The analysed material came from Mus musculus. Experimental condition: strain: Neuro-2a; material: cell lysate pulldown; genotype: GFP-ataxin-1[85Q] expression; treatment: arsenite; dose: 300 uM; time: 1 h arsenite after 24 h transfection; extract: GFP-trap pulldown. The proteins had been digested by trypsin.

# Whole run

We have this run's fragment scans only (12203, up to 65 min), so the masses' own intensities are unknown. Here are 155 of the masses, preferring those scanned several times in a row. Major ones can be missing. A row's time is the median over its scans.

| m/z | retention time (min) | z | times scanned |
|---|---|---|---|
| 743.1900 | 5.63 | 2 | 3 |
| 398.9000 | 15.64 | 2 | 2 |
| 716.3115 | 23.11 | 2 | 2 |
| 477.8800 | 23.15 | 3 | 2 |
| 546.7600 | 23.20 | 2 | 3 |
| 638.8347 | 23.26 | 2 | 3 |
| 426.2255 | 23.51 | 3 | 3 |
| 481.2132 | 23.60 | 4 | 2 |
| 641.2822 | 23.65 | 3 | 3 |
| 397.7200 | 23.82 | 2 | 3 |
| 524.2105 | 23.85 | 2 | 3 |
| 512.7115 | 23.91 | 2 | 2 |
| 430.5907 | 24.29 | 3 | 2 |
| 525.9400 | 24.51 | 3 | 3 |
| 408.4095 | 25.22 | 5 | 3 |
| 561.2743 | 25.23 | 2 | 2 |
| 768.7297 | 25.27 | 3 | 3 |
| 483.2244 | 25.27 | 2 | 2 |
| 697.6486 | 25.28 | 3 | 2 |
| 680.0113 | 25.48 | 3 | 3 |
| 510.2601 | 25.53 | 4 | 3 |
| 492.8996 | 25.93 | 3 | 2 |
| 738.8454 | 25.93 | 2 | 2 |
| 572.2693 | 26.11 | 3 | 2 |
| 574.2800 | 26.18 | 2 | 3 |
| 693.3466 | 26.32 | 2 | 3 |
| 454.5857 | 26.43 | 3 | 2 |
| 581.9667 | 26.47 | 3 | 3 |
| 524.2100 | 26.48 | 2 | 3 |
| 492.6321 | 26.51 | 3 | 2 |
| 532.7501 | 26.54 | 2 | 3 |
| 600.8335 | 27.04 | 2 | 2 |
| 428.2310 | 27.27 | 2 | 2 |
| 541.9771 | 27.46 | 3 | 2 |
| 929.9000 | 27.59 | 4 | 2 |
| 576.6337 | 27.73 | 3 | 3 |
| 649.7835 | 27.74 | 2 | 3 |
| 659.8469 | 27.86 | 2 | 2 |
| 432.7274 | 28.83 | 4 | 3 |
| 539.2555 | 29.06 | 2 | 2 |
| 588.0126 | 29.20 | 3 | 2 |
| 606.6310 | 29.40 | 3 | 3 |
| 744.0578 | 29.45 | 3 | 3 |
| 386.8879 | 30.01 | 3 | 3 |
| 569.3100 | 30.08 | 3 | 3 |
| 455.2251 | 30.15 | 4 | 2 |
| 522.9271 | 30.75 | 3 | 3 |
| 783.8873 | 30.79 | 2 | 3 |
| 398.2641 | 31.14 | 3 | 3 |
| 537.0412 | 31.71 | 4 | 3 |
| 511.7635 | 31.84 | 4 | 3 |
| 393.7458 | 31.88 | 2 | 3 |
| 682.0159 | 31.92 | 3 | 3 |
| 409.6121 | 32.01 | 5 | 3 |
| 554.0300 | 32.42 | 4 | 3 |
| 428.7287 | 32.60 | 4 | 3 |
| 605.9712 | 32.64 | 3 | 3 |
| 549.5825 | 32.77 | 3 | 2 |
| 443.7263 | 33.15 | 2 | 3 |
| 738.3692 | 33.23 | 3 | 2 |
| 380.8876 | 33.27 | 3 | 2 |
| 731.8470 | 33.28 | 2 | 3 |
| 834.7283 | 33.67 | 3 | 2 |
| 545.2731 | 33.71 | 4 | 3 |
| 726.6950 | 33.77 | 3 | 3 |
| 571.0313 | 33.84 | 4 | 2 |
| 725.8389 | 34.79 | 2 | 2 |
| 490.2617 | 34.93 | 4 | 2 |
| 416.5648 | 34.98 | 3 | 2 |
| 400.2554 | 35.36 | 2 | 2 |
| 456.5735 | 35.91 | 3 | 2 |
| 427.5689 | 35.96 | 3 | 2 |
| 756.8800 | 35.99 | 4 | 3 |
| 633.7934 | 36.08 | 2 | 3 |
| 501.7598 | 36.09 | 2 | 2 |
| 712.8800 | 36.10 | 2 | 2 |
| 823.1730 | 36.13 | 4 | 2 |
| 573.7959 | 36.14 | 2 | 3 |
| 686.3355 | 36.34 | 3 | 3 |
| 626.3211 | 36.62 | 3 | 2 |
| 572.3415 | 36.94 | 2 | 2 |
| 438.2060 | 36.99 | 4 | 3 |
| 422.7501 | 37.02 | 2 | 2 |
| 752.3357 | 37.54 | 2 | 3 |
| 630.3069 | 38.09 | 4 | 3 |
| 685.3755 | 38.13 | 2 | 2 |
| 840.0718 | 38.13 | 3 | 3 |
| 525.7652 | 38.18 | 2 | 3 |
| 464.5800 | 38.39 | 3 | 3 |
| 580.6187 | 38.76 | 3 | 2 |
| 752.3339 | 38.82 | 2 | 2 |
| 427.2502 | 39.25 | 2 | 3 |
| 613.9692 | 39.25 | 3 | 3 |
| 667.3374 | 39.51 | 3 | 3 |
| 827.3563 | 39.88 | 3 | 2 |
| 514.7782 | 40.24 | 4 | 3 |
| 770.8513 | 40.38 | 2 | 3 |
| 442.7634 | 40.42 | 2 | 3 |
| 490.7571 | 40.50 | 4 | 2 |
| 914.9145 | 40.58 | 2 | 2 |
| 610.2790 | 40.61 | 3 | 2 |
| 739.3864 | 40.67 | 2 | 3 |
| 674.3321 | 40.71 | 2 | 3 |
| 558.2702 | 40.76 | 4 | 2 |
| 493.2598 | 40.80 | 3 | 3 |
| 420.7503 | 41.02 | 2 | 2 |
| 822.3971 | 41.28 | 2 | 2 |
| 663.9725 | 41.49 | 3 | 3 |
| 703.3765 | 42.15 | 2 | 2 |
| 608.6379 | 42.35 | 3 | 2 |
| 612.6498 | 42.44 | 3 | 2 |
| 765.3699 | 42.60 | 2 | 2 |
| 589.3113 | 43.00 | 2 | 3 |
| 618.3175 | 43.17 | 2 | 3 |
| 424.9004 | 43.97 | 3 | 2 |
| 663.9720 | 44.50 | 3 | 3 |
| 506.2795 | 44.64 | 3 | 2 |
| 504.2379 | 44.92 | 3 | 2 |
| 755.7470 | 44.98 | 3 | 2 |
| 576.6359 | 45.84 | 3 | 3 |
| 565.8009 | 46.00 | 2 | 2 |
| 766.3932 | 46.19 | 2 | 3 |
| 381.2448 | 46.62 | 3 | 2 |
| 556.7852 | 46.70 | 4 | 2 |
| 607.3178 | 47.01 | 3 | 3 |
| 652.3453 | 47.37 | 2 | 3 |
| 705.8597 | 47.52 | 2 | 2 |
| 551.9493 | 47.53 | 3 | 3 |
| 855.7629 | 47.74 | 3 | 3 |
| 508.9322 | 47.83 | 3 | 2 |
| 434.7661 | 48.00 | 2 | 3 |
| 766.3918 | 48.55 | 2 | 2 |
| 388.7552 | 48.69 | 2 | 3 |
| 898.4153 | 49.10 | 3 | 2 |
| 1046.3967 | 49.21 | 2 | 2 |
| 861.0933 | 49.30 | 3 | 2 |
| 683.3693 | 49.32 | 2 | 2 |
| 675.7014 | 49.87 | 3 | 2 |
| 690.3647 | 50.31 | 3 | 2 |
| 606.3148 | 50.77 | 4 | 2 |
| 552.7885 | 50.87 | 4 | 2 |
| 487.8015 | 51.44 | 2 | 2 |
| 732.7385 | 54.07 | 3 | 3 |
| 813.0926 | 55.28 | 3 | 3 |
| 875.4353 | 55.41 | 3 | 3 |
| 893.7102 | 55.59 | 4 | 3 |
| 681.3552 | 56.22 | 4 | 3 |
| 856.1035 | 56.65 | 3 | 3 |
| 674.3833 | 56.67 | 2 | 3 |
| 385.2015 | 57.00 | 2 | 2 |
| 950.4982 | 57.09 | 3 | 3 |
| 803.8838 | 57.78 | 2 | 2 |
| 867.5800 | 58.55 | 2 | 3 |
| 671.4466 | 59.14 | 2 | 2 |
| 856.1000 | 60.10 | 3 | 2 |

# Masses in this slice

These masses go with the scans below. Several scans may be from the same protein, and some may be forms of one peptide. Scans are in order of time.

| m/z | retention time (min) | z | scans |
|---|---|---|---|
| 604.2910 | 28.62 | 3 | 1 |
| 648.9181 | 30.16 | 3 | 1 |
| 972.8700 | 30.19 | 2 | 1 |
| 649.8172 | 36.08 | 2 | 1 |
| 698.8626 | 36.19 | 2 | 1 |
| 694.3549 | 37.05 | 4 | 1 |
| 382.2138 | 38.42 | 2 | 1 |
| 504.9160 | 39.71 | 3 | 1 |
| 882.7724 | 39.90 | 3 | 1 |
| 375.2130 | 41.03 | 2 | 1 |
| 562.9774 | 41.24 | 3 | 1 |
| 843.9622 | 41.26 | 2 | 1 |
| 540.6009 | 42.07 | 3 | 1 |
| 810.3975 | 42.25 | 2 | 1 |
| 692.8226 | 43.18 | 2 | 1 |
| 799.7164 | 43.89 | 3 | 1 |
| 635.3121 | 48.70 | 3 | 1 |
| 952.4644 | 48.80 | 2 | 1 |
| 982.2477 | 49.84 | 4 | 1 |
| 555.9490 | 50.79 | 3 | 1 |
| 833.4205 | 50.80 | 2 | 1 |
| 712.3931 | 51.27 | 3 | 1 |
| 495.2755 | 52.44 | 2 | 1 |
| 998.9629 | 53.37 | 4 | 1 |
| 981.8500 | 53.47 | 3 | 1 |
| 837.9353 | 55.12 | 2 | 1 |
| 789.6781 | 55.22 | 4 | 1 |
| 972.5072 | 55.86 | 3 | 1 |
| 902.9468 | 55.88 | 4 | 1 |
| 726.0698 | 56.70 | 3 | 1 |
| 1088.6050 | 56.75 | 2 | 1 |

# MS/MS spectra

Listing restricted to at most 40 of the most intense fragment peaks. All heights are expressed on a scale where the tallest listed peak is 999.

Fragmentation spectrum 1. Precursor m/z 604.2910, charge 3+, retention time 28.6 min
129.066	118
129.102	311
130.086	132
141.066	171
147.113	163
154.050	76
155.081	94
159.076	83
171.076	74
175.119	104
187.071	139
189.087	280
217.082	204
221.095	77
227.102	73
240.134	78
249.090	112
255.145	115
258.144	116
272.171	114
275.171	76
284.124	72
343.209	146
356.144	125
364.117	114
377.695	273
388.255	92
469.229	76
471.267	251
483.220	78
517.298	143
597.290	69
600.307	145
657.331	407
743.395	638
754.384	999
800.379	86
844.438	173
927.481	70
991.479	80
Rank 1: ADNEKLEEQPGEQAPR
Chance of being right: 99%
From: Hepatoma-derived growth factor-related protein 2 (Hdgfl2, Q3UMU9)
Ions assigned: PG internal = 155.081, a2 = 159.076, y1 = 175.119, b2 = 187.071, EK-H2O internal = 240.134, y2-NH3 = 255.145, EK internal = 258.144, y2 = 272.171, PGE internal = 284.124, y3 = 343.209, y7++ = 377.695, y4 = 471.267, PGEQA internal = 483.220, y5 = 600.307, y6 = 657.331, y7 = 754.384, b7 = 800.379

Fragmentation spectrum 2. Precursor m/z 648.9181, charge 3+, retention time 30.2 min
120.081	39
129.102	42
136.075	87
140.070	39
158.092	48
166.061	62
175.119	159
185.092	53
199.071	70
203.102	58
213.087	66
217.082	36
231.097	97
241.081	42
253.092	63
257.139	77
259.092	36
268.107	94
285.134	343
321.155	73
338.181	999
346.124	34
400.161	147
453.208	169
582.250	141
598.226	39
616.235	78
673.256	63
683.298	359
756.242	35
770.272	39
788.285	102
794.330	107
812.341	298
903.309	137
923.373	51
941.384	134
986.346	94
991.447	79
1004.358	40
Rank 1: FHDSEGDDTEETEDYR
Chance of being right: 99%
From: Bcl-2-associated transcription factor 1 (Bclaf1, Q8K019)
Ions assigned: immonium F = 120.081, immonium Y = 136.075, y1-NH3 = 158.092, y1 = 175.119, SE-H2O internal = 199.071, TE-CO internal = 203.102, TE-H2O internal = 213.087, SE internal = 217.082, TE internal = 231.097, EE-H2O internal = 241.081, HD internal = 253.092, a2 = 257.139, EE internal = 259.092, b2 = 285.134, y2-NH3 = 321.155, y2 = 338.181, DTE internal = 346.124, b3 = 400.161, y3 = 453.208, y4 = 582.250, b5-H2O = 598.226, b5 = 616.235, b6 = 673.256, y5 = 683.298, b7-H2O = 770.272, b7 = 788.285, y6-H2O = 794.330, y6 = 812.341, b8 = 903.309, y7-H2O = 923.373, y7 = 941.384, b9-H2O = 986.346, b9 = 1004.358

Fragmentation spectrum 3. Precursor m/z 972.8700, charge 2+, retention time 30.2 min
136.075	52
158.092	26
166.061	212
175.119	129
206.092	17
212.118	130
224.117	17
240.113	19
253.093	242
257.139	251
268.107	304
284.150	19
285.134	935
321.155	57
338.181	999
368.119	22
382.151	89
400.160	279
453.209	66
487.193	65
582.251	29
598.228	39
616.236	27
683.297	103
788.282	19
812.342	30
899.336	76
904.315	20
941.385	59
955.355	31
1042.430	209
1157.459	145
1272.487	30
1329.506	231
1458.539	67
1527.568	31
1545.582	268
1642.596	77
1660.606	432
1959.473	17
The same neutral mass as scan 2, at another charge and at about the same time. Recurring here: that scan's b7, y1, y2, y3, y4, y5, y6 and y7.
Rank 1: FHDSEGDDTEETEDYR
Chance of being right: 99%
From: Bcl-2-associated transcription factor 1 (Bclaf1, Q8K019)
Ions assigned: immonium Y = 136.075, y1-NH3 = 158.092, y1 = 175.119, HD internal = 253.093, a2 = 257.139, b2 = 285.134, y2-NH3 = 321.155, y2 = 338.181, b3-H2O = 382.151, b3 = 400.160, y3 = 453.209, b4 = 487.193, y4 = 582.251, b5-H2O = 598.228, b5 = 616.236, y5 = 683.297, b7 = 788.282, y6 = 812.342, y15++ = 899.336, y7 = 941.385, y8 = 1042.430, y9 = 1157.459, y10 = 1272.487, y11 = 1329.506, y12 = 1458.539, y13-H2O = 1527.568, y13 = 1545.582, y14-H2O = 1642.596, y14 = 1660.606

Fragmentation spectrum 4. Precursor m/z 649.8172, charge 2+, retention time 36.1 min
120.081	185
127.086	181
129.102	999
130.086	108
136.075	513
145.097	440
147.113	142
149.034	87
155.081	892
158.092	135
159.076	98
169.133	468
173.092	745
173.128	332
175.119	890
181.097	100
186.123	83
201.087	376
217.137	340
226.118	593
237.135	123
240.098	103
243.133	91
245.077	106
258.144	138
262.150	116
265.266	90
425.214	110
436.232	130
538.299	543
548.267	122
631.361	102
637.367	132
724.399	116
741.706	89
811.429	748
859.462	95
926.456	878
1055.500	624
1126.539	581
Rank 1: ATAEDSSVLYSR
Chance of being right: 99%
From: Bifunctional glutamate/proline--tRNA ligase (Eprs1, Q8CGC7)
Ions assigned: immonium Y = 136.075, a2 = 145.097, b2-H2O = 155.081, y1-NH3 = 158.092, b2 = 173.092, y1 = 175.119, AE internal = 201.087, b3-H2O = 226.118, ED internal = 245.077, y2 = 262.150, y3 = 425.214, y4 = 538.299, y5 = 637.367, y6 = 724.399, y7 = 811.429, y8 = 926.456, y9 = 1055.500, y10 = 1126.539

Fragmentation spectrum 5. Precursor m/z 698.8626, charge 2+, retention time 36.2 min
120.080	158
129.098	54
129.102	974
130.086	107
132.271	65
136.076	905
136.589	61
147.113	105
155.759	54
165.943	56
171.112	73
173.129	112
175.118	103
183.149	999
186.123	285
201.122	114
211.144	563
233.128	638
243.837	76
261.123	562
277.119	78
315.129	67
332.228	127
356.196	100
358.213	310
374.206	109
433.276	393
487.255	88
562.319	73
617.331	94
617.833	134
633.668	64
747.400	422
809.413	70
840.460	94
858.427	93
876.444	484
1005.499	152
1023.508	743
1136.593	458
Rank 1: YPLFEGQETGKK
Chance of being right: 99%
From: Glycine--tRNA ligase (Gars1, Q9CZD3)
Ions assigned: immonium F = 120.080, y1-H2O = 129.102, y1-NH3 = 130.086, immonium Y = 136.076, y1 = 147.113, PL-CO internal = 183.149, GK internal = 186.123, PL internal = 211.144, a2 = 233.128, b2 = 261.123, FE internal = 277.119, EGQ internal = 315.129, y3 = 332.228, b3-H2O = 356.196, PLF internal = 358.213, b3 = 374.206, y4 = 433.276, PLFE internal = 487.255, y5 = 562.319, y11++ = 617.331, y11++ M+1 = 617.833, y7 = 747.400, y8-H2O = 858.427, y8 = 876.444, y9-H2O = 1005.499, y9 = 1023.508, y10 = 1136.593

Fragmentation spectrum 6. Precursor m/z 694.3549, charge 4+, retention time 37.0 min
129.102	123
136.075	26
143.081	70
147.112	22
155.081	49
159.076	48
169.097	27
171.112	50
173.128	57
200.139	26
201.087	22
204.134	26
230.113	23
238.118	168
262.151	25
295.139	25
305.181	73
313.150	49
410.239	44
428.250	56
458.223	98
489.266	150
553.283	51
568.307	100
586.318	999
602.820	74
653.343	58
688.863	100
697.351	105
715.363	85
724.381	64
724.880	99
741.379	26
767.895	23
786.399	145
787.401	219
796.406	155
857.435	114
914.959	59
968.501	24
Rank 1: KAVEPSEVQHVTAASGPASAAAEPPSTGK
Chance of being right: 99%
From: Serine/Arginine-related protein 53 (Rsrc1, Q9DBU6)
Ions assigned: y1-H2O = 129.102, AA internal = 143.081, y1 = 147.112, GP internal = 155.081, AS internal = 159.076, PA internal = 169.097, AV internal = 171.112, b2 = 200.139, AE internal = 201.087, y2 = 204.134, AAS internal = 230.113, y3 = 305.181, ASGP internal = 313.150, b4-H2O = 410.239, b4 = 428.250, y5 = 489.266, b10++ = 553.283, y6-H2O = 568.307, y6 = 586.318, b11++ = 602.820, b12++ = 653.343, b13++ = 688.863, y7-H2O = 697.351, y7 = 715.363, b14++ = 724.381, b14++ M+1 = 724.880, b7 = 741.379, b15++ = 767.895, y8 = 786.399, b16-H2O++ = 787.401, b16++ = 796.406, y9 = 857.435, b19-H2O++ = 914.959, b9 = 968.501

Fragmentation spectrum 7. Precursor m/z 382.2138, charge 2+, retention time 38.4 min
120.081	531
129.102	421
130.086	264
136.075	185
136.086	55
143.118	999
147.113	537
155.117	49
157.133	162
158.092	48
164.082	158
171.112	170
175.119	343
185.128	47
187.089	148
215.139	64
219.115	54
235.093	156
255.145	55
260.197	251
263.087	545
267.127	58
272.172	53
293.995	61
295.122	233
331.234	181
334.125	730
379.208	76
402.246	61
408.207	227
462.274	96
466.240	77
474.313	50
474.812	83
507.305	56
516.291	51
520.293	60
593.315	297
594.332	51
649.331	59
Rank 1: AVMMAIK
Chance of being right: 99%
From: Isoleucine--tRNA ligase, cytoplasmic (Iars1, Q8BU30)
Ions assigned: y1-H2O = 129.102, y1-NH3 = 130.086, a2 = 143.118, y1 = 147.113, b2 = 171.112, y2 = 260.197, y3 = 331.234, MMA internal = 334.125, y4 = 462.274, y5 = 593.315

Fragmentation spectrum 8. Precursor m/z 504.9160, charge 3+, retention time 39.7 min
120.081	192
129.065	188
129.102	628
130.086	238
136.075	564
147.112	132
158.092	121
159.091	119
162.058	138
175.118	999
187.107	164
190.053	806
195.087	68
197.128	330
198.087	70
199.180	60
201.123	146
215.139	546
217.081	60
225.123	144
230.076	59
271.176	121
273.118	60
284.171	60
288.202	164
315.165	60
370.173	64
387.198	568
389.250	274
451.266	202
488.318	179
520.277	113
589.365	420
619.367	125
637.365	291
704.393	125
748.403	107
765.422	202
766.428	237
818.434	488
Rank 1: KLYDYESNIPDR
Chance of being right: 90%
From: NKAP domain containing 1 (Nkapd1, E9PUQ3)
Ions assigned: immonium Y = 136.075, y1-NH3 = 158.092, y1 = 175.118, y2-NH3 = 273.118, SNI internal = 315.165, y3-NH3 = 370.173, y3 = 387.198, b4 = 520.277

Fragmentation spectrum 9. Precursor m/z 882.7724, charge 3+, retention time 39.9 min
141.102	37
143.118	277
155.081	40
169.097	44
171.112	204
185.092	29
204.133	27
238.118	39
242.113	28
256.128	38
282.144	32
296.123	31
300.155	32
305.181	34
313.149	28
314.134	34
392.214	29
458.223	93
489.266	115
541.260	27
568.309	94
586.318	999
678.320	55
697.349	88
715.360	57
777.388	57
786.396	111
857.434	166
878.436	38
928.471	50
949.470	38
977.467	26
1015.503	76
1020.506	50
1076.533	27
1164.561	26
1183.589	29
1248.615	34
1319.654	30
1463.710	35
Compared with scan 6, this peptide measures about 128.10 Da lighter. The peaks in common include scan 6's y2, y3, y5, y6, y7, y8 and y9. Shifted by that mass: scan 6's b4 to 300.155 (b3 here).
Rank 1: AVEPSEVQHVTAASGPASAAAEPPSTGK
Chance of being right: 99%
From: Serine/Arginine-related protein 53 (Rsrc1, Q9DBU6)
Ions assigned: PA-CO internal = 141.102, a2 = 143.118, GP internal = 155.081, PA internal = 169.097, b2 = 171.112, PS internal = 185.092, y2 = 204.133, PAS-H2O internal = 238.118, SGP internal = 242.113, PAS internal = 256.128, b3-H2O = 282.144, EPS-H2O internal = 296.123, b3 = 300.155, y3 = 305.181, ASGP internal = 313.149, EPS internal = 314.134, y4 = 392.214, y5 = 489.266, PSEVQ internal = 541.260, y6-H2O = 568.309, y6 = 586.318, PSEVQH internal = 678.320, y7-H2O = 697.349, y7 = 715.360, y8 = 786.396, y9 = 857.434, y10 = 928.471, a9 = 949.470, b9 = 977.467, y11 = 1015.503, b10 = 1076.533, y13 = 1183.589, b12 = 1248.615, b13 = 1319.654, b15 = 1463.710

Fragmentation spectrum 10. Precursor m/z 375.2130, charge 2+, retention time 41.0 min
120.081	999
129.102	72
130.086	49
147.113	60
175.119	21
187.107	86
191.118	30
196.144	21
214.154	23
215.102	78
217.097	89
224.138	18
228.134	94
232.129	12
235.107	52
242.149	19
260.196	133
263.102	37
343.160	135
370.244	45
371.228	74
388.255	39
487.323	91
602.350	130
Rank 1: APSSFLK
Chance of being right: 40%
Alternative assignments: something unlisted [60%]
From: Uncharacterized protein (Mllt3, Q3ULL0), if the peptide is right
Ions assigned: immonium F = 120.081, y1-H2O = 129.102, y1-NH3 = 130.086, y1 = 147.113, SF-H2O internal = 217.097, a3 = 228.134, SF internal = 235.107, y2 = 260.196, b4 = 343.160

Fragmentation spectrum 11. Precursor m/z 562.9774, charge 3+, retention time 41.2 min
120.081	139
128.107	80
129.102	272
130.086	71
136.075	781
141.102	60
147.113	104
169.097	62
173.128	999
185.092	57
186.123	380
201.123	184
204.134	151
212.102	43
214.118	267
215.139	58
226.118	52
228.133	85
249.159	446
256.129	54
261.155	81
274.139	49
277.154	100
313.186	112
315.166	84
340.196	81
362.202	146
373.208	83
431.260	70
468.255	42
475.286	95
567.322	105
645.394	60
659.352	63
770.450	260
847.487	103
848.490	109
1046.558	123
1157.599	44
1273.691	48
Rank 1: TVNVVQFEPNKGAVGK
Chance of being right: 99%
From: Glycine--tRNA ligase (Gars1, Q9CZD3)
Ions assigned: immonium F = 120.081, y1-H2O = 129.102, y1-NH3 = 130.086, y1 = 147.113, a2 = 173.128, y2-H2O = 186.123, b2 = 201.123, y2 = 204.134, GAV internal = 228.133, VNV internal = 313.186, b3 = 315.166, PNK internal = 340.196, y5 = 431.260, PNKGA internal = 468.255, PNKGAV internal = 567.322, y8 = 770.450, y10 = 1046.558, y11-NH3 = 1157.599, y12 = 1273.691
Probably mixed in: YLTTAVITNK (2+), giving y2 = 261.155, b2 = 277.154, y3 = 362.202, y4 = 475.286, y6 = 645.394, y8 = 847.487

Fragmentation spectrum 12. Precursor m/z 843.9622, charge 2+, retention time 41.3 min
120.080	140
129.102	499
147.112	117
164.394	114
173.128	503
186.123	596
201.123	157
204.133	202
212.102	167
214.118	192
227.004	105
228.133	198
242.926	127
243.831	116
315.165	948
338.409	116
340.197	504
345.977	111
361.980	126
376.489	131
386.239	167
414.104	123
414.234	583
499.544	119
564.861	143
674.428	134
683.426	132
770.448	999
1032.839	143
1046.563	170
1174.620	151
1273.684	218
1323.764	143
The same neutral mass as scan 11, at another charge and at about the same time. Shared peaks include scan 11's b2, b3, y1, y2, y8, y10 and y12.
Rank 1: TVNVVQFEPNKGAVGK
Chance of being right: 99%
From: Glycine--tRNA ligase (Gars1, Q9CZD3)
Ions assigned: immonium F = 120.080, y1-H2O = 129.102, y1 = 147.112, a2 = 173.128, y2-H2O = 186.123, b2 = 201.123, y2 = 204.133, PN internal = 212.102, VN internal = 214.118, VQ internal = 228.133, b3 = 315.165, PNK internal = 340.197, a4 = 386.239, b4 = 414.234, y8 = 770.448, y10 = 1046.563, y11 = 1174.620, y12 = 1273.684

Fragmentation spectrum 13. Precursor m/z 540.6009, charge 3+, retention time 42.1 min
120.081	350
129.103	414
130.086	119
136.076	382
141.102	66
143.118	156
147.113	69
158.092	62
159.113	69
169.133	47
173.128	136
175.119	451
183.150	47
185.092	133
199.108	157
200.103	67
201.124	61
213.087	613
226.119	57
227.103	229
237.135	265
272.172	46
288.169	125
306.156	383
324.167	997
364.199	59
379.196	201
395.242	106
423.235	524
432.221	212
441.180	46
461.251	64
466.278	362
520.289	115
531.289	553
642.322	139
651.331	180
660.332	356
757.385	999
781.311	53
Rank 1: SVHVPMPDPEVQER
Chance of being right: 99%
From: NKAP domain containing 1 (Nkapd1, E9PUQ3)
Ions assigned: y1-NH3 = 158.092, a2 = 159.113, y1 = 175.119, PD-CO internal = 185.092, PE-CO internal = 199.108, PD internal = 213.087, PE internal = 227.103, VH internal = 237.135, b3-H2O = 306.156, b3 = 324.167, y6++ = 379.196, a4 = 395.242, b4 = 423.235, y3 = 432.221, PMPD internal = 441.180, b5 = 520.289, y4 = 531.289, y5-H2O = 642.322, b6 = 651.331, y5 = 660.332, y6 = 757.385

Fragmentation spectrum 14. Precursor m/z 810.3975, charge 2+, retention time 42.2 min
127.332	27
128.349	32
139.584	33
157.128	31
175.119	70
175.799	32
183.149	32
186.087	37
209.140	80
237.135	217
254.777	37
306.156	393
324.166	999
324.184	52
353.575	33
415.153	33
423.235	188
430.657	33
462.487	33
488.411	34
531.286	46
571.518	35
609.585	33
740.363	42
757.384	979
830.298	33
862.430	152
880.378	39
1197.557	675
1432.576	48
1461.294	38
Same neutral mass as scan 13, in a different charge state and at about the same time. The peaks in common include scan 13's b3, b4, y1, y4 and y6.
Rank 1: SVHVPMPDPEVQER
Chance of being right: 90%
From: NKAP domain containing 1 (Nkapd1, E9PUQ3)
Ions assigned: y1 = 175.119, VH-CO internal = 209.140, VH internal = 237.135, b3-H2O = 306.156, b3 = 324.166, b4 = 423.235, y4 = 531.286, y6-NH3 = 740.363, y6 = 757.384, y10 = 1197.557

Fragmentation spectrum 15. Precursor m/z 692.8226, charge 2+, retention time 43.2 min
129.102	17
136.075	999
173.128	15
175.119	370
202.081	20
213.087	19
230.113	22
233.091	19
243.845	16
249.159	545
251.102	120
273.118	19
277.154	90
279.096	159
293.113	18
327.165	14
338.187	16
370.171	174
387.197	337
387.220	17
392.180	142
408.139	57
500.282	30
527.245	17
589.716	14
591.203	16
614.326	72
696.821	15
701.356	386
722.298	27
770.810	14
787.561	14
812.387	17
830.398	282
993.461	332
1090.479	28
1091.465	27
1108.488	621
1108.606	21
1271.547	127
Against scan 8, the neutral mass is about 128.10 Da lighter. Recurring here: that scan's y1 and y3. Shifted by that mass: that scan's b4 to 392.180 (b3 here).
Rank 1: LYDYESNIPDR
Chance of being right: 99%
From: NKAP domain containing 1 (Nkapd1, E9PUQ3)
Ions assigned: immonium Y = 136.075, y1 = 175.119, SN internal = 202.081, PD internal = 213.087, a2 = 249.159, YD-CO internal = 251.102, y2-NH3 = 273.118, b2 = 277.154, YD internal = 279.096, YE internal = 293.113, y3-NH3 = 370.171, y3 = 387.197, b3 = 392.180, DYE internal = 408.139, y4 = 500.282, y5 = 614.326, y6 = 701.356, y7-H2O = 812.387, y7 = 830.398, y8 = 993.461, y9-H2O = 1090.479, y9-NH3 = 1091.465, y9 = 1108.488, y10 = 1271.547

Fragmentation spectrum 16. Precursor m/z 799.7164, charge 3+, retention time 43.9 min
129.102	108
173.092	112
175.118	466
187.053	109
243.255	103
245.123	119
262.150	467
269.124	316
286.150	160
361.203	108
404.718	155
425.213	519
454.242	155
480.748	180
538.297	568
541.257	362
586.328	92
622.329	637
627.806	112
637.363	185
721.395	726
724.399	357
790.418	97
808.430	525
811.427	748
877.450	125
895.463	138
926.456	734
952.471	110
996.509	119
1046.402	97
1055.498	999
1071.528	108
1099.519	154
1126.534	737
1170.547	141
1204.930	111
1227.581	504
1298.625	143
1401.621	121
Compared with scan 4, the neutral mass is about 1098.51 Da heavier. Shared peaks include that scan's y3, y4, y5, y6, y7, y8, y9 and y10.
Rank 1: ERPAPAVSSTCATAEDSSVLYSR
Chance of being right: 98%
From: Bifunctional glutamate/proline--tRNA ligase (Eprs1, Q8CGC7)
Ions assigned: AT internal = 173.092, y1 = 175.118, y2-NH3 = 245.123, y2 = 262.150, b2-NH3 = 269.124, b2 = 286.150, b7++ = 361.203, b8++ = 404.718, y3 = 425.213, b4 = 454.242, y4 = 538.297, b11-H2O++ = 541.257, b6 = 622.329, y5 = 637.363, b7 = 721.395, y6 = 724.399, b8-H2O = 790.418, b8 = 808.430, y7 = 811.427, b9-H2O = 877.450, b9 = 895.463, y8 = 926.456, b10 = 996.509, y9 = 1055.498, a11 = 1071.528, b11 = 1099.519, y10 = 1126.534, b12 = 1170.547, y11 = 1227.581, y12 = 1298.625, y13 = 1401.621

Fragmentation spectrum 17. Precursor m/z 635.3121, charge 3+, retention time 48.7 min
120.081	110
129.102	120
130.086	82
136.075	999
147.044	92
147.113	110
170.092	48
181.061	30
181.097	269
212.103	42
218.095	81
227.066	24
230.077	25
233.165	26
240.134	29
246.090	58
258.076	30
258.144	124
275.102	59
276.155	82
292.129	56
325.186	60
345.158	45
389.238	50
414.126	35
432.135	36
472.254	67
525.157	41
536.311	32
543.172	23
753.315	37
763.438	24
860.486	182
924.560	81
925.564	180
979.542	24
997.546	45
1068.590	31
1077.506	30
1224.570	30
Rank 1: YQDDNSLAHPNLFIEK
Chance of being right: 99%
From: Serine/Arginine-related protein 53 (Rsrc1, Q9DBU6)
Ions assigned: immonium F = 120.081, y1-H2O = 129.102, y1-NH3 = 130.086, immonium Y = 136.075, y1 = 147.113, PN internal = 212.103, DN internal = 230.077, y2-H2O = 258.144, b2-NH3 = 275.102, y2 = 276.155, b2 = 292.129, PNL internal = 325.186, y3 = 389.238, DDNS internal = 432.135, PNLF internal = 472.254, y4 = 536.311, y6 = 763.438, y7 = 860.486, y8-H2O = 979.542, y8 = 997.546, y9 = 1068.590

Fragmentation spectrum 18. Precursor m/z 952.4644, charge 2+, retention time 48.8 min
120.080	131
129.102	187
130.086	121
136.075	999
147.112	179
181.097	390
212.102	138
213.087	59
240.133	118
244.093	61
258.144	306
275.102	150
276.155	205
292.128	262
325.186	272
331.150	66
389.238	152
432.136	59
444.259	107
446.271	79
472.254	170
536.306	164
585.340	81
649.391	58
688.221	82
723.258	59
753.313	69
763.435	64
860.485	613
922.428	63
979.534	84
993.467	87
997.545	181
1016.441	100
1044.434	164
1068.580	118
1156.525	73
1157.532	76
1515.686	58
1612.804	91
Same neutral mass as scan 17, in a different charge state and at about the same time. Recurring here: scan 17's y1, y2, y3, y4, y6, y7, y8 and y9.
Rank 1: YQDDNSLAHPNLFIEK
Chance of being right: 99%
From: Serine/Arginine-related protein 53 (Rsrc1, Q9DBU6)
Ions assigned: immonium F = 120.080, y1-H2O = 129.102, y1-NH3 = 130.086, immonium Y = 136.075, y1 = 147.112, PN internal = 212.102, QD internal = 244.093, y2-H2O = 258.144, b2-NH3 = 275.102, y2 = 276.155, b2 = 292.128, PNL internal = 325.186, y3 = 389.238, DDNS internal = 432.136, PNLF internal = 472.254, y4 = 536.306, PNLFI internal = 585.340, y5 = 649.391, b6 = 723.258, y6 = 763.435, y7 = 860.485, y8-H2O = 979.534, y8 = 997.545, a9 = 1016.441, b9 = 1044.434, y9 = 1068.580, b13 = 1515.686, y14 = 1612.804

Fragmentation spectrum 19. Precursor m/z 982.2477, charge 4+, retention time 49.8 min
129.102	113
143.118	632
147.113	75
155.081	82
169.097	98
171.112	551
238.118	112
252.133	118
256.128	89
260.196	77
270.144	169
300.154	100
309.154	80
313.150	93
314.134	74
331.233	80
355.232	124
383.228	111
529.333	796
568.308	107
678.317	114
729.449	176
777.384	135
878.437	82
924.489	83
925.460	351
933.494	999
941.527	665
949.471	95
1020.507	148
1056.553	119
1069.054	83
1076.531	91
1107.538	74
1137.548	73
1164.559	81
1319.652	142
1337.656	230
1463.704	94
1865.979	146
Against scan 9, this peptide measures about 1279.67 Da heavier. The peaks in common include scan 9's b2, b3, b10, b13 and b15. Moved by the same mass: scan 9's y6 to 1865.979 (y18 here).
Rank 1: AVEPSEVQHVTAASGPASAAAEPPSTGKEIDPDSIPTAIK
Chance of being right: 90%
From: Serine/Arginine-related protein 53 (Rsrc1, Q9DBU6)
Ions assigned: y1-H2O = 129.102, a2 = 143.118, y1 = 147.113, GP internal = 155.081, PA internal = 169.097, b2 = 171.112, PAS-H2O internal = 238.118, PTA-H2O internal = 252.133, PAS internal = 256.128, y2 = 260.196, PTA internal = 270.144, b3 = 300.154, ASGP internal = 313.150, EPS internal = 314.134, y3 = 331.233, IPTA internal = 383.228, y5 = 529.333, PPSTGK internal = 568.308, PSEVQH internal = 678.317, y7 = 729.449, y18++ = 933.494, y9 = 941.527, y10 = 1056.553, y21++ = 1069.054, b10 = 1076.531, b13 = 1319.652, b15 = 1463.704, y18 = 1865.979

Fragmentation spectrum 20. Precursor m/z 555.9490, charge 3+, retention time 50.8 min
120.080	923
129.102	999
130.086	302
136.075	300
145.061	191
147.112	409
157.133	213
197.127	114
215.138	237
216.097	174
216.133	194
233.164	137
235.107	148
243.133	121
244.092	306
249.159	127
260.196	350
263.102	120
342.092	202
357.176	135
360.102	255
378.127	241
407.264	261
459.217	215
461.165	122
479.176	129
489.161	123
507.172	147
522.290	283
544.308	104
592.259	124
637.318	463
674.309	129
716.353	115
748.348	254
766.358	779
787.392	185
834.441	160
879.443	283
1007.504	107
Rank 1: SKNEISGALEDDFLK
Chance of being right: 99%
From: NKAP domain containing 1 (Nkapd1, E9PUQ3)
Ions assigned: immonium F = 120.080, y1-H2O = 129.102, y1-NH3 = 130.086, SG internal = 145.061, y1 = 147.112, EI-CO internal = 215.138, SGA internal = 216.097, b2 = 216.133, DF-CO internal = 235.107, EI internal = 243.133, NE internal = 244.092, y2 = 260.196, DF internal = 263.102, EDD-H2O internal = 342.092, NEI internal = 357.176, EDD internal = 360.102, DDF internal = 378.127, y3 = 407.264, b4 = 459.217, EDDF internal = 507.172, y4 = 522.290, y5 = 637.318, b7 = 716.353, y6-H2O = 748.348, y6 = 766.358, b8 = 787.392, y7 = 879.443, y9 = 1007.504

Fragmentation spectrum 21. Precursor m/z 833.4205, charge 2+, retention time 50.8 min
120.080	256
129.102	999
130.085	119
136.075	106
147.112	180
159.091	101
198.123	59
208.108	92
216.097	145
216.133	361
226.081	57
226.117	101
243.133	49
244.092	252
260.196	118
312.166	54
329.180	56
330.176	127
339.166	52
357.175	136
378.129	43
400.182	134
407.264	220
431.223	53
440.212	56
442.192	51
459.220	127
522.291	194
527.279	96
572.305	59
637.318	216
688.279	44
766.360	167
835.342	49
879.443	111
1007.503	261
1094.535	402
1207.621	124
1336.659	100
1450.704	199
Same neutral mass as scan 20, in a different charge state and at about the same time. The peaks in common include that scan's y1, y2, y3, y4, y5, y6, y7 and y9.
Rank 1: SKNEISGALEDDFLK
Chance of being right: 99%
From: NKAP domain containing 1 (Nkapd1, E9PUQ3)
Ions assigned: immonium F = 120.080, y1-H2O = 129.102, y1-NH3 = 130.085, y1 = 147.112, b2-H2O = 198.123, SGA internal = 216.097, b2 = 216.133, NE-H2O internal = 226.081, EI internal = 243.133, NE internal = 244.092, y2 = 260.196, b3-H2O = 312.166, ISGA internal = 329.180, b3 = 330.176, NEI-H2O internal = 339.166, NEI internal = 357.175, DDF internal = 378.129, y3 = 407.264, y7-H2O++ = 431.223, b4-NH3 = 442.192, b4 = 459.220, y4 = 522.291, b5 = 572.305, y5 = 637.318, y6 = 766.360, y7 = 879.443, y9 = 1007.503, y10 = 1094.535, y11 = 1207.621, y12 = 1336.659, y13 = 1450.704

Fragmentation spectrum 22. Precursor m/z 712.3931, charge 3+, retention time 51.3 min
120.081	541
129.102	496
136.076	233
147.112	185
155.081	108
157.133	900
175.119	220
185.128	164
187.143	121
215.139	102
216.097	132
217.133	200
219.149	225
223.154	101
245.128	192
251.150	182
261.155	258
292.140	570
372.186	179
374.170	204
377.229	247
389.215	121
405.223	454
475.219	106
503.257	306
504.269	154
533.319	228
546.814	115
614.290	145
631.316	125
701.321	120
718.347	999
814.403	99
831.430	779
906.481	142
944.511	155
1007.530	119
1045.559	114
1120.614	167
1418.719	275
Rank 1: ALPGHLKPFETLLSQNQGGK
Chance of being right: 99%
From: Glutathione S-transferase P 1 (Gstp1, P19157) (or a close relative)
Ions assigned: immonium F = 120.081, y1-H2O = 129.102, y1 = 147.112, PG internal = 155.081, a2 = 157.133, b2 = 185.128, TL-CO internal = 187.143, TL internal = 215.139, SQ internal = 216.097, PF-CO internal = 217.133, HL-CO internal = 223.154, PF internal = 245.128, HL internal = 251.150, y3 = 261.155, PGH internal = 292.140, y4-NH3 = 372.186, PFE internal = 374.170, y4 = 389.215, LPGH internal = 405.223, PFET internal = 475.219, y5 = 503.257, PGHLK internal = 533.319, y6-NH3 = 614.290, y6 = 631.316, y7-NH3 = 701.321, y7 = 718.347, y8-NH3 = 814.403, y8 = 831.430, y9 = 944.511, y10 = 1045.559, y13 = 1418.719

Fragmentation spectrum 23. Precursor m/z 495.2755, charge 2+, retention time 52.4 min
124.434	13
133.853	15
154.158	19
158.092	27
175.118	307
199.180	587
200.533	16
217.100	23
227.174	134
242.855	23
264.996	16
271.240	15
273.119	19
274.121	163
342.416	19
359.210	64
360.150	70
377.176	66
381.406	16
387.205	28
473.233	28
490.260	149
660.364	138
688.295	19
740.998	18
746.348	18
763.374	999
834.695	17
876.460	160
Rank 1: LLCGLLSDR
Chance of being right: 99%
From: Macrophage migration inhibitory factor (Mif, P34884)
Ions assigned: y1-NH3 = 158.092, y1 = 175.118, a2 = 199.180, LC internal = 217.100, b2 = 227.174, y2-NH3 = 273.119, LCG internal = 274.121, a4 = 359.210, y3-NH3 = 360.150, y3 = 377.176, b4 = 387.205, y4-NH3 = 473.233, y4 = 490.260, y6 = 660.364, y7-NH3 = 746.348, y7 = 763.374, y8 = 876.460

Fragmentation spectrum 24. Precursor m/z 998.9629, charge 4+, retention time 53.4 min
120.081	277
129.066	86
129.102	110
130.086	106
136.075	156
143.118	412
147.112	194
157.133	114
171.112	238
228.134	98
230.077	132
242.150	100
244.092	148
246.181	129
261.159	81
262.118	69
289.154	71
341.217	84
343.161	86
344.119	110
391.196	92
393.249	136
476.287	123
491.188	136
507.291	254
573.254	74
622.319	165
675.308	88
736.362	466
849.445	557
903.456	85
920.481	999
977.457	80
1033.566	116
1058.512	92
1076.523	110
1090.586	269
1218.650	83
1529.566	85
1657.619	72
Rank 1: GILGYTEDQVVSCDFNSNSHSSTFDAGAGIALNDNFVK
Chance of being right: 90%
From: Glyceraldehyde-3-phosphate dehydrogenase (Gapdh, P16858)
Ions assigned: immonium F = 120.081, AG internal = 129.066, y1-H2O = 129.102, y1-NH3 = 130.086, immonium Y = 136.075, a2 = 143.118, y1 = 147.112, b2 = 171.112, QV internal = 228.134, ND internal = 230.077, AGI internal = 242.150, DQ internal = 244.092, y2 = 246.181, FN internal = 262.118, b4 = 341.217, DQV internal = 343.161, NDN internal = 344.119, y3 = 393.249, NDNF internal = 491.188, y4 = 507.291, y5 = 622.319, y6 = 736.362, y7 = 849.445, y8-NH3 = 903.456, y8 = 920.481, b9 = 977.457, y9 = 1033.566, b10-H2O = 1058.512, b10 = 1076.523, y10 = 1090.586, y12 = 1218.650

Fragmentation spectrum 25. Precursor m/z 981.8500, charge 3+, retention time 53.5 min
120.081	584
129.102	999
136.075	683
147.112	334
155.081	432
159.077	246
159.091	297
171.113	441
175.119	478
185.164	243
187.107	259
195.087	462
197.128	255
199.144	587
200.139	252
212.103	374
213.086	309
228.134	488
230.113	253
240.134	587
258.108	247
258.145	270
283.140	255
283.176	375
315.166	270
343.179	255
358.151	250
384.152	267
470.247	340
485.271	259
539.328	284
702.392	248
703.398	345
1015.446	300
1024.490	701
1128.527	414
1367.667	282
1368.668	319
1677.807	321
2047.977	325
Rank 1: VASVQVVVIPCGITNALSEEDREALMAK via the M+1 peak
Chance of being right: 60%
Alternative assignments: something unlisted [40%]
From: Bifunctional glutamate/proline--tRNA ligase (Eprs1, Q8CGC7), if the peptide is right
Ions assigned: y1-H2O = 129.102, y1 = 147.112, b2 = 171.113, y2-H2O = 200.139, b3-H2O = 240.134, b3 = 258.145, SVQ internal = 315.166, b5 = 485.271, y19++ = 1024.490, y15 = 1677.807, y19 = 2047.977

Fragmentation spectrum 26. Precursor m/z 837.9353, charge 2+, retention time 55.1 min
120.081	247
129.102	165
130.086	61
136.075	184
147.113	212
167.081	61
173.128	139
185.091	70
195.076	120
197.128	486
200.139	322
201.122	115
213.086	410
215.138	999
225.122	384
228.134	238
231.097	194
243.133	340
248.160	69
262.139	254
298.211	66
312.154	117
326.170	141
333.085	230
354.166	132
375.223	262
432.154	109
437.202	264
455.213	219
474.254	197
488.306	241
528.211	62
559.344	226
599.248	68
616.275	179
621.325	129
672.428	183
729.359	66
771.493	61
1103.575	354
Rank 1: ELETVCNDVLALLDK
Chance of being right: 99%
From: 14-3-3 protein eta (Ywhah, P68510)
Ions assigned: y1-H2O = 129.102, y1-NH3 = 130.086, y1 = 147.113, TV-CO internal = 173.128, TV internal = 201.122, ET-H2O internal = 213.086, a2 = 215.138, b2-H2O = 225.122, ET internal = 231.097, b2 = 243.133, y2 = 262.139, LAL internal = 298.211, CND internal = 333.085, b3-H2O = 354.166, y3 = 375.223, VCND internal = 432.154, b4-H2O = 455.213, y4 = 488.306, y5 = 559.344, y6 = 672.428, y7 = 771.493, y10 = 1103.575

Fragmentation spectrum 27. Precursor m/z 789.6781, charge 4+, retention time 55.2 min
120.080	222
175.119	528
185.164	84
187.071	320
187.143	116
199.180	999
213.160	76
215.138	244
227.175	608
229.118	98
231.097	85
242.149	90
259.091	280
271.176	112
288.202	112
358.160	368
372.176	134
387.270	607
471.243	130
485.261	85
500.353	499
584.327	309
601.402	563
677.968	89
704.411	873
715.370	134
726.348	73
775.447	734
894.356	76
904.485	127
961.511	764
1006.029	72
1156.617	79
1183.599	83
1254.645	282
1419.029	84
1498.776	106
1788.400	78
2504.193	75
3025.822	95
Rank 1: LIEEVMIGEDKLIHFSGVALGEACTIVLR
Chance of being right: 99%
From: T-complex protein 1 subunit beta (Cct2, P80314)
Ions assigned: immonium F = 120.080, y1 = 175.119, IV-CO internal = 185.164, GE internal = 187.071, TI-CO internal = 187.143, a2 = 199.180, IV internal = 213.160, TI internal = 215.138, b2 = 227.175, EV internal = 229.118, EE-CO internal = 231.097, ALG internal = 242.149, EE internal = 259.091, y2-NH3 = 271.176, y2 = 288.202, EEV internal = 358.160, IEE internal = 372.176, y3 = 387.270, IEEV internal = 471.243, b4 = 485.261, y4 = 500.353, b5 = 584.327, y5 = 601.402, y6 = 704.411, b6 = 715.370, y7 = 775.447, y8 = 904.485, y9 = 961.511, b18++ = 1006.029

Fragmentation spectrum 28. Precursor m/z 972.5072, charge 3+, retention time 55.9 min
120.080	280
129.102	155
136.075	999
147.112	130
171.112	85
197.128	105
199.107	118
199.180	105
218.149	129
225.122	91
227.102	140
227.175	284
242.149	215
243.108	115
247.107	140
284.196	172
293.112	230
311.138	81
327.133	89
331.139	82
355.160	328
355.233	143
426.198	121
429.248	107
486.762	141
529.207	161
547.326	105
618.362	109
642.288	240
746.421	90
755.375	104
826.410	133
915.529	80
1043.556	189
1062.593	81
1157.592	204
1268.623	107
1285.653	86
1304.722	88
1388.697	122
Rank 1: LGLALNFSVFYYEIQNAPEQACLLAK
Chance of being right: 99%
From: 14-3-3 protein eta (Ywhah, P68510)
Ions assigned: immonium F = 120.080, y1-H2O = 129.102, immonium Y = 136.075, y1 = 147.112, b2 = 171.112, PE-CO internal = 199.107, LL-CO internal = 199.180, y2 = 218.149, PE internal = 227.102, LL internal = 227.175, IQ internal = 242.149, QN internal = 243.108, b3 = 284.196, YE internal = 293.112, FY internal = 311.138, YY internal = 327.133, PEQ internal = 355.160, b4 = 355.233, APEQ internal = 426.198, y9++ = 486.762, PEQAC internal = 529.207, y5 = 547.326, y6 = 618.362, PEQACL internal = 642.288, y7 = 746.421, b9 = 915.529, y10 = 1043.556, b10 = 1062.593, y11 = 1157.592, y12-NH3 = 1268.623, y12 = 1285.653

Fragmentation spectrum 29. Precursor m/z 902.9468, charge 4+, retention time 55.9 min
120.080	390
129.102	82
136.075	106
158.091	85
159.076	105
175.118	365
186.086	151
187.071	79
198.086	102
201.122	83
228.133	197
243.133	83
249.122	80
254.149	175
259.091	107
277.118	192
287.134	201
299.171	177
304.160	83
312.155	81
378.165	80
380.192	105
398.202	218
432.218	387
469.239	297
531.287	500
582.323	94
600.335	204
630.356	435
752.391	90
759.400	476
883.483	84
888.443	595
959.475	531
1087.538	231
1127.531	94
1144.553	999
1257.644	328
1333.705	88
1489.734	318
Rank 1: ASGASILSTLANLEGEETFEVTMLGQAEEVVQER
Chance of being right: 90%
From: T-complex protein 1 subunit alpha (Tcp1, P11983)
Ions assigned: immonium F = 120.080, y1-NH3 = 158.091, b2 = 159.076, y1 = 175.118, AN internal = 186.086, EG internal = 187.071, b3-H2O = 198.086, SI internal = 201.122, NL internal = 228.133, LE internal = 243.133, TF internal = 249.122, EE internal = 259.091, FE internal = 277.118, b4 = 287.134, LAN internal = 299.171, y2 = 304.160, ETF internal = 378.165, y3 = 432.218, b6-H2O = 469.239, y4 = 531.287, b7-H2O = 582.323, b7 = 600.335, y5 = 630.356, y6 = 759.400, b10-H2O = 883.483, y7 = 888.443, y8 = 959.475, y9 = 1087.538, y10-NH3 = 1127.531, y10 = 1144.553, y11 = 1257.644, y13 = 1489.734

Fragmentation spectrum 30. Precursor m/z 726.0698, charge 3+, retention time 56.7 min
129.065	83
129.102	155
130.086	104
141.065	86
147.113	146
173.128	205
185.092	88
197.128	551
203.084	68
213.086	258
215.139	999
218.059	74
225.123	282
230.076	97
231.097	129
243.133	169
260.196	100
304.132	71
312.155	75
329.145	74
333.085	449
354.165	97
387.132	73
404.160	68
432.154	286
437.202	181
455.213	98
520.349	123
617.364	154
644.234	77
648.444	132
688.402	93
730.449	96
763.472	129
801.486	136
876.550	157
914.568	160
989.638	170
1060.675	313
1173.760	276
Compared with scan 26, this peptide measures about 501.33 Da heavier. The peaks in common include that scan's b2 and y1. Moved by the same mass: scan 26's y2 to 763.472 (y6 here), y3 to 876.550 (y7 here), y4 to 989.638 (y8 here), y5 to 1060.675 (y9 here), y6 to 1173.760 (y10 here).
Rank 1: ELETVCNDVLALLDKFLIK
Chance of being right: 99%
From: 14-3-3 protein eta (Ywhah, P68510)
Ions assigned: y1-H2O = 129.102, y1-NH3 = 130.086, y1 = 147.113, VC internal = 203.084, ET-H2O internal = 213.086, a2 = 215.139, CN internal = 218.059, b2-H2O = 225.123, ND internal = 230.076, ET internal = 231.097, b2 = 243.133, y2 = 260.196, TVC internal = 304.132, NDV internal = 329.145, CND internal = 333.085, b3-H2O = 354.165, VCND internal = 432.154, b4-H2O = 455.213, y4 = 520.349, y5 = 648.444, y6 = 763.472, y7 = 876.550, y8 = 989.638, y9 = 1060.675, y10 = 1173.760

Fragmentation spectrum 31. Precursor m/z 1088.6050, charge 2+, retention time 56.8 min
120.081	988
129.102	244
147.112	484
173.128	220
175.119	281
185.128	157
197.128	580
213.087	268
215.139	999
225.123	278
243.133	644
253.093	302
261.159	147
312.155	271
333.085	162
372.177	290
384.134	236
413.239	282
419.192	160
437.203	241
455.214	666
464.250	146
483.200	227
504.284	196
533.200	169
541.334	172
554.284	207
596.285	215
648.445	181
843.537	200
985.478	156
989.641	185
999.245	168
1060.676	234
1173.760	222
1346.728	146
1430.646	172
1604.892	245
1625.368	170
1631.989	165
Same neutral mass as scan 30, at another charge and at about the same time. Shared peaks include that scan's b2, y1, y5, y8, y9 and y10.
Rank 1: ELETVCNDVLALLDKFLIK
Chance of being right: 90%
From: 14-3-3 protein eta (Ywhah, P68510)
Ions assigned: immonium F = 120.081, y1-H2O = 129.102, y1 = 147.112, LA internal = 185.128, a2 = 215.139, b2-H2O = 225.123, b2 = 243.133, FL internal = 261.159, CND internal = 333.085, b3 = 372.177, ALLD internal = 413.239, b4-H2O = 455.214, LDKF internal = 504.284, b5-H2O = 554.284, y5 = 648.445, y8 = 989.641, y9 = 1060.676, y10 = 1173.760, y14 = 1604.892

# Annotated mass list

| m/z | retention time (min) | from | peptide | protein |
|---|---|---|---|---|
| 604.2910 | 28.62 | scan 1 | ADNEKLEEQPGEQAPR | Hdgfl2 |
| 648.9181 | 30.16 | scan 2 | FHDSEGDDTEETEDYR | Bclaf1 |
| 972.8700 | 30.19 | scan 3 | FHDSEGDDTEETEDYR | Bclaf1 |
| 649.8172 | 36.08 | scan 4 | ATAEDSSVLYSR | Eprs1 |
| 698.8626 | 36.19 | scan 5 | YPLFEGQETGKK | Gars1 |
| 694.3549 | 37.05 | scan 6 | KAVEPSEVQHVTAASGPASAAAEPPSTGK | Rsrc1 |
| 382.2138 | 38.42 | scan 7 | AVMMAIK | Iars1 |
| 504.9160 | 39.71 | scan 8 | KLYDYESNIPDR | Nkapd1 |
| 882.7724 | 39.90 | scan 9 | AVEPSEVQHVTAASGPASAAAEPPSTGK | Rsrc1 |
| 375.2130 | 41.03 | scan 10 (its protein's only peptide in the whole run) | APSSFLK (only a guess) | Mllt3, if the peptide is right (rests on one peptide) |
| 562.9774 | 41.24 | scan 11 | TVNVVQFEPNKGAVGK | Gars1 |
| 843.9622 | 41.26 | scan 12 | TVNVVQFEPNKGAVGK | Gars1 |
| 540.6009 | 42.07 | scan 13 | SVHVPMPDPEVQER | Nkapd1 |
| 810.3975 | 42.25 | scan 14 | SVHVPMPDPEVQER | Nkapd1 |
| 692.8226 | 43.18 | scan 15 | LYDYESNIPDR | Nkapd1 |
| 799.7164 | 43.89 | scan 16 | ERPAPAVSSTCATAEDSSVLYSR | Eprs1 |
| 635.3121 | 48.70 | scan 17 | YQDDNSLAHPNLFIEK | Rsrc1 |
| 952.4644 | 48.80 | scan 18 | YQDDNSLAHPNLFIEK | Rsrc1 |
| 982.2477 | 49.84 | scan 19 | AVEPSEVQHVTAASGPASAAAEPPSTGKEIDPDSIPTAIK | Rsrc1 |
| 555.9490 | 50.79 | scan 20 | SKNEISGALEDDFLK | Nkapd1 |
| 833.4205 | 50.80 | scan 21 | SKNEISGALEDDFLK | Nkapd1 |
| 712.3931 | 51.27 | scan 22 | ALPGHLKPFETLLSQNQGGK | Gstp1 (or a close relative) |
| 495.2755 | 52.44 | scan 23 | LLCGLLSDR | Mif |
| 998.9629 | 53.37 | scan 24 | GILGYTEDQVVSCDFNSNSHSSTFDAGAGIALNDNFVK | Gapdh |
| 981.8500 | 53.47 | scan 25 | VASVQVVVIPCGITNALSEEDREALMAK via the M+1 peak (uncertain) | Eprs1, if the peptide is right |
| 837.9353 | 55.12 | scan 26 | ELETVCNDVLALLDK | Ywhah |
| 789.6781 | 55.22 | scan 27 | LIEEVMIGEDKLIHFSGVALGEACTIVLR | Cct2 |
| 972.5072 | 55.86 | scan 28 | LGLALNFSVFYYEIQNAPEQACLLAK | Ywhah |
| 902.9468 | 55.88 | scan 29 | ASGASILSTLANLEGEETFEVTMLGQAEEVVQER | Tcp1 |
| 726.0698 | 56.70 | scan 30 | ELETVCNDVLALLDKFLIK | Ywhah |
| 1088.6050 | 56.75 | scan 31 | ELETVCNDVLALLDKFLIK | Ywhah |

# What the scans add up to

- Scans 4 and 16: 2 peptides of Bifunctional glutamate/proline--tRNA ligase (Eprs1, Q8CGC7). These scans cover residues 734-756 of its 1512 residues. Scan 25 may belong here too.
- Scans 5, 11 and 12: 2 peptides of Glycine--tRNA ligase (Gars1, Q9CZD3). These scans cover residues 481-496 and 713-724 of its 729 residues.
- Scans 6, 9, 17, 18 and 19: 4 peptides of Serine/Arginine-related protein 53 (Rsrc1, Q9DBU6). These scans cover residues 253-309 of its 334 residues.
- Scans 8, 13, 14, 15, 20 and 21: 4 peptides of NKAP domain containing 1 (Nkapd1, E9PUQ3). These scans cover residues 75-89, 96-107 and 257-270 of its 292 residues.
- Scans 26, 28, 30 and 31: 3 peptides of 14-3-3 protein eta (Ywhah, P68510). These scans cover residues 92-110 and 173-198 of its 246 residues.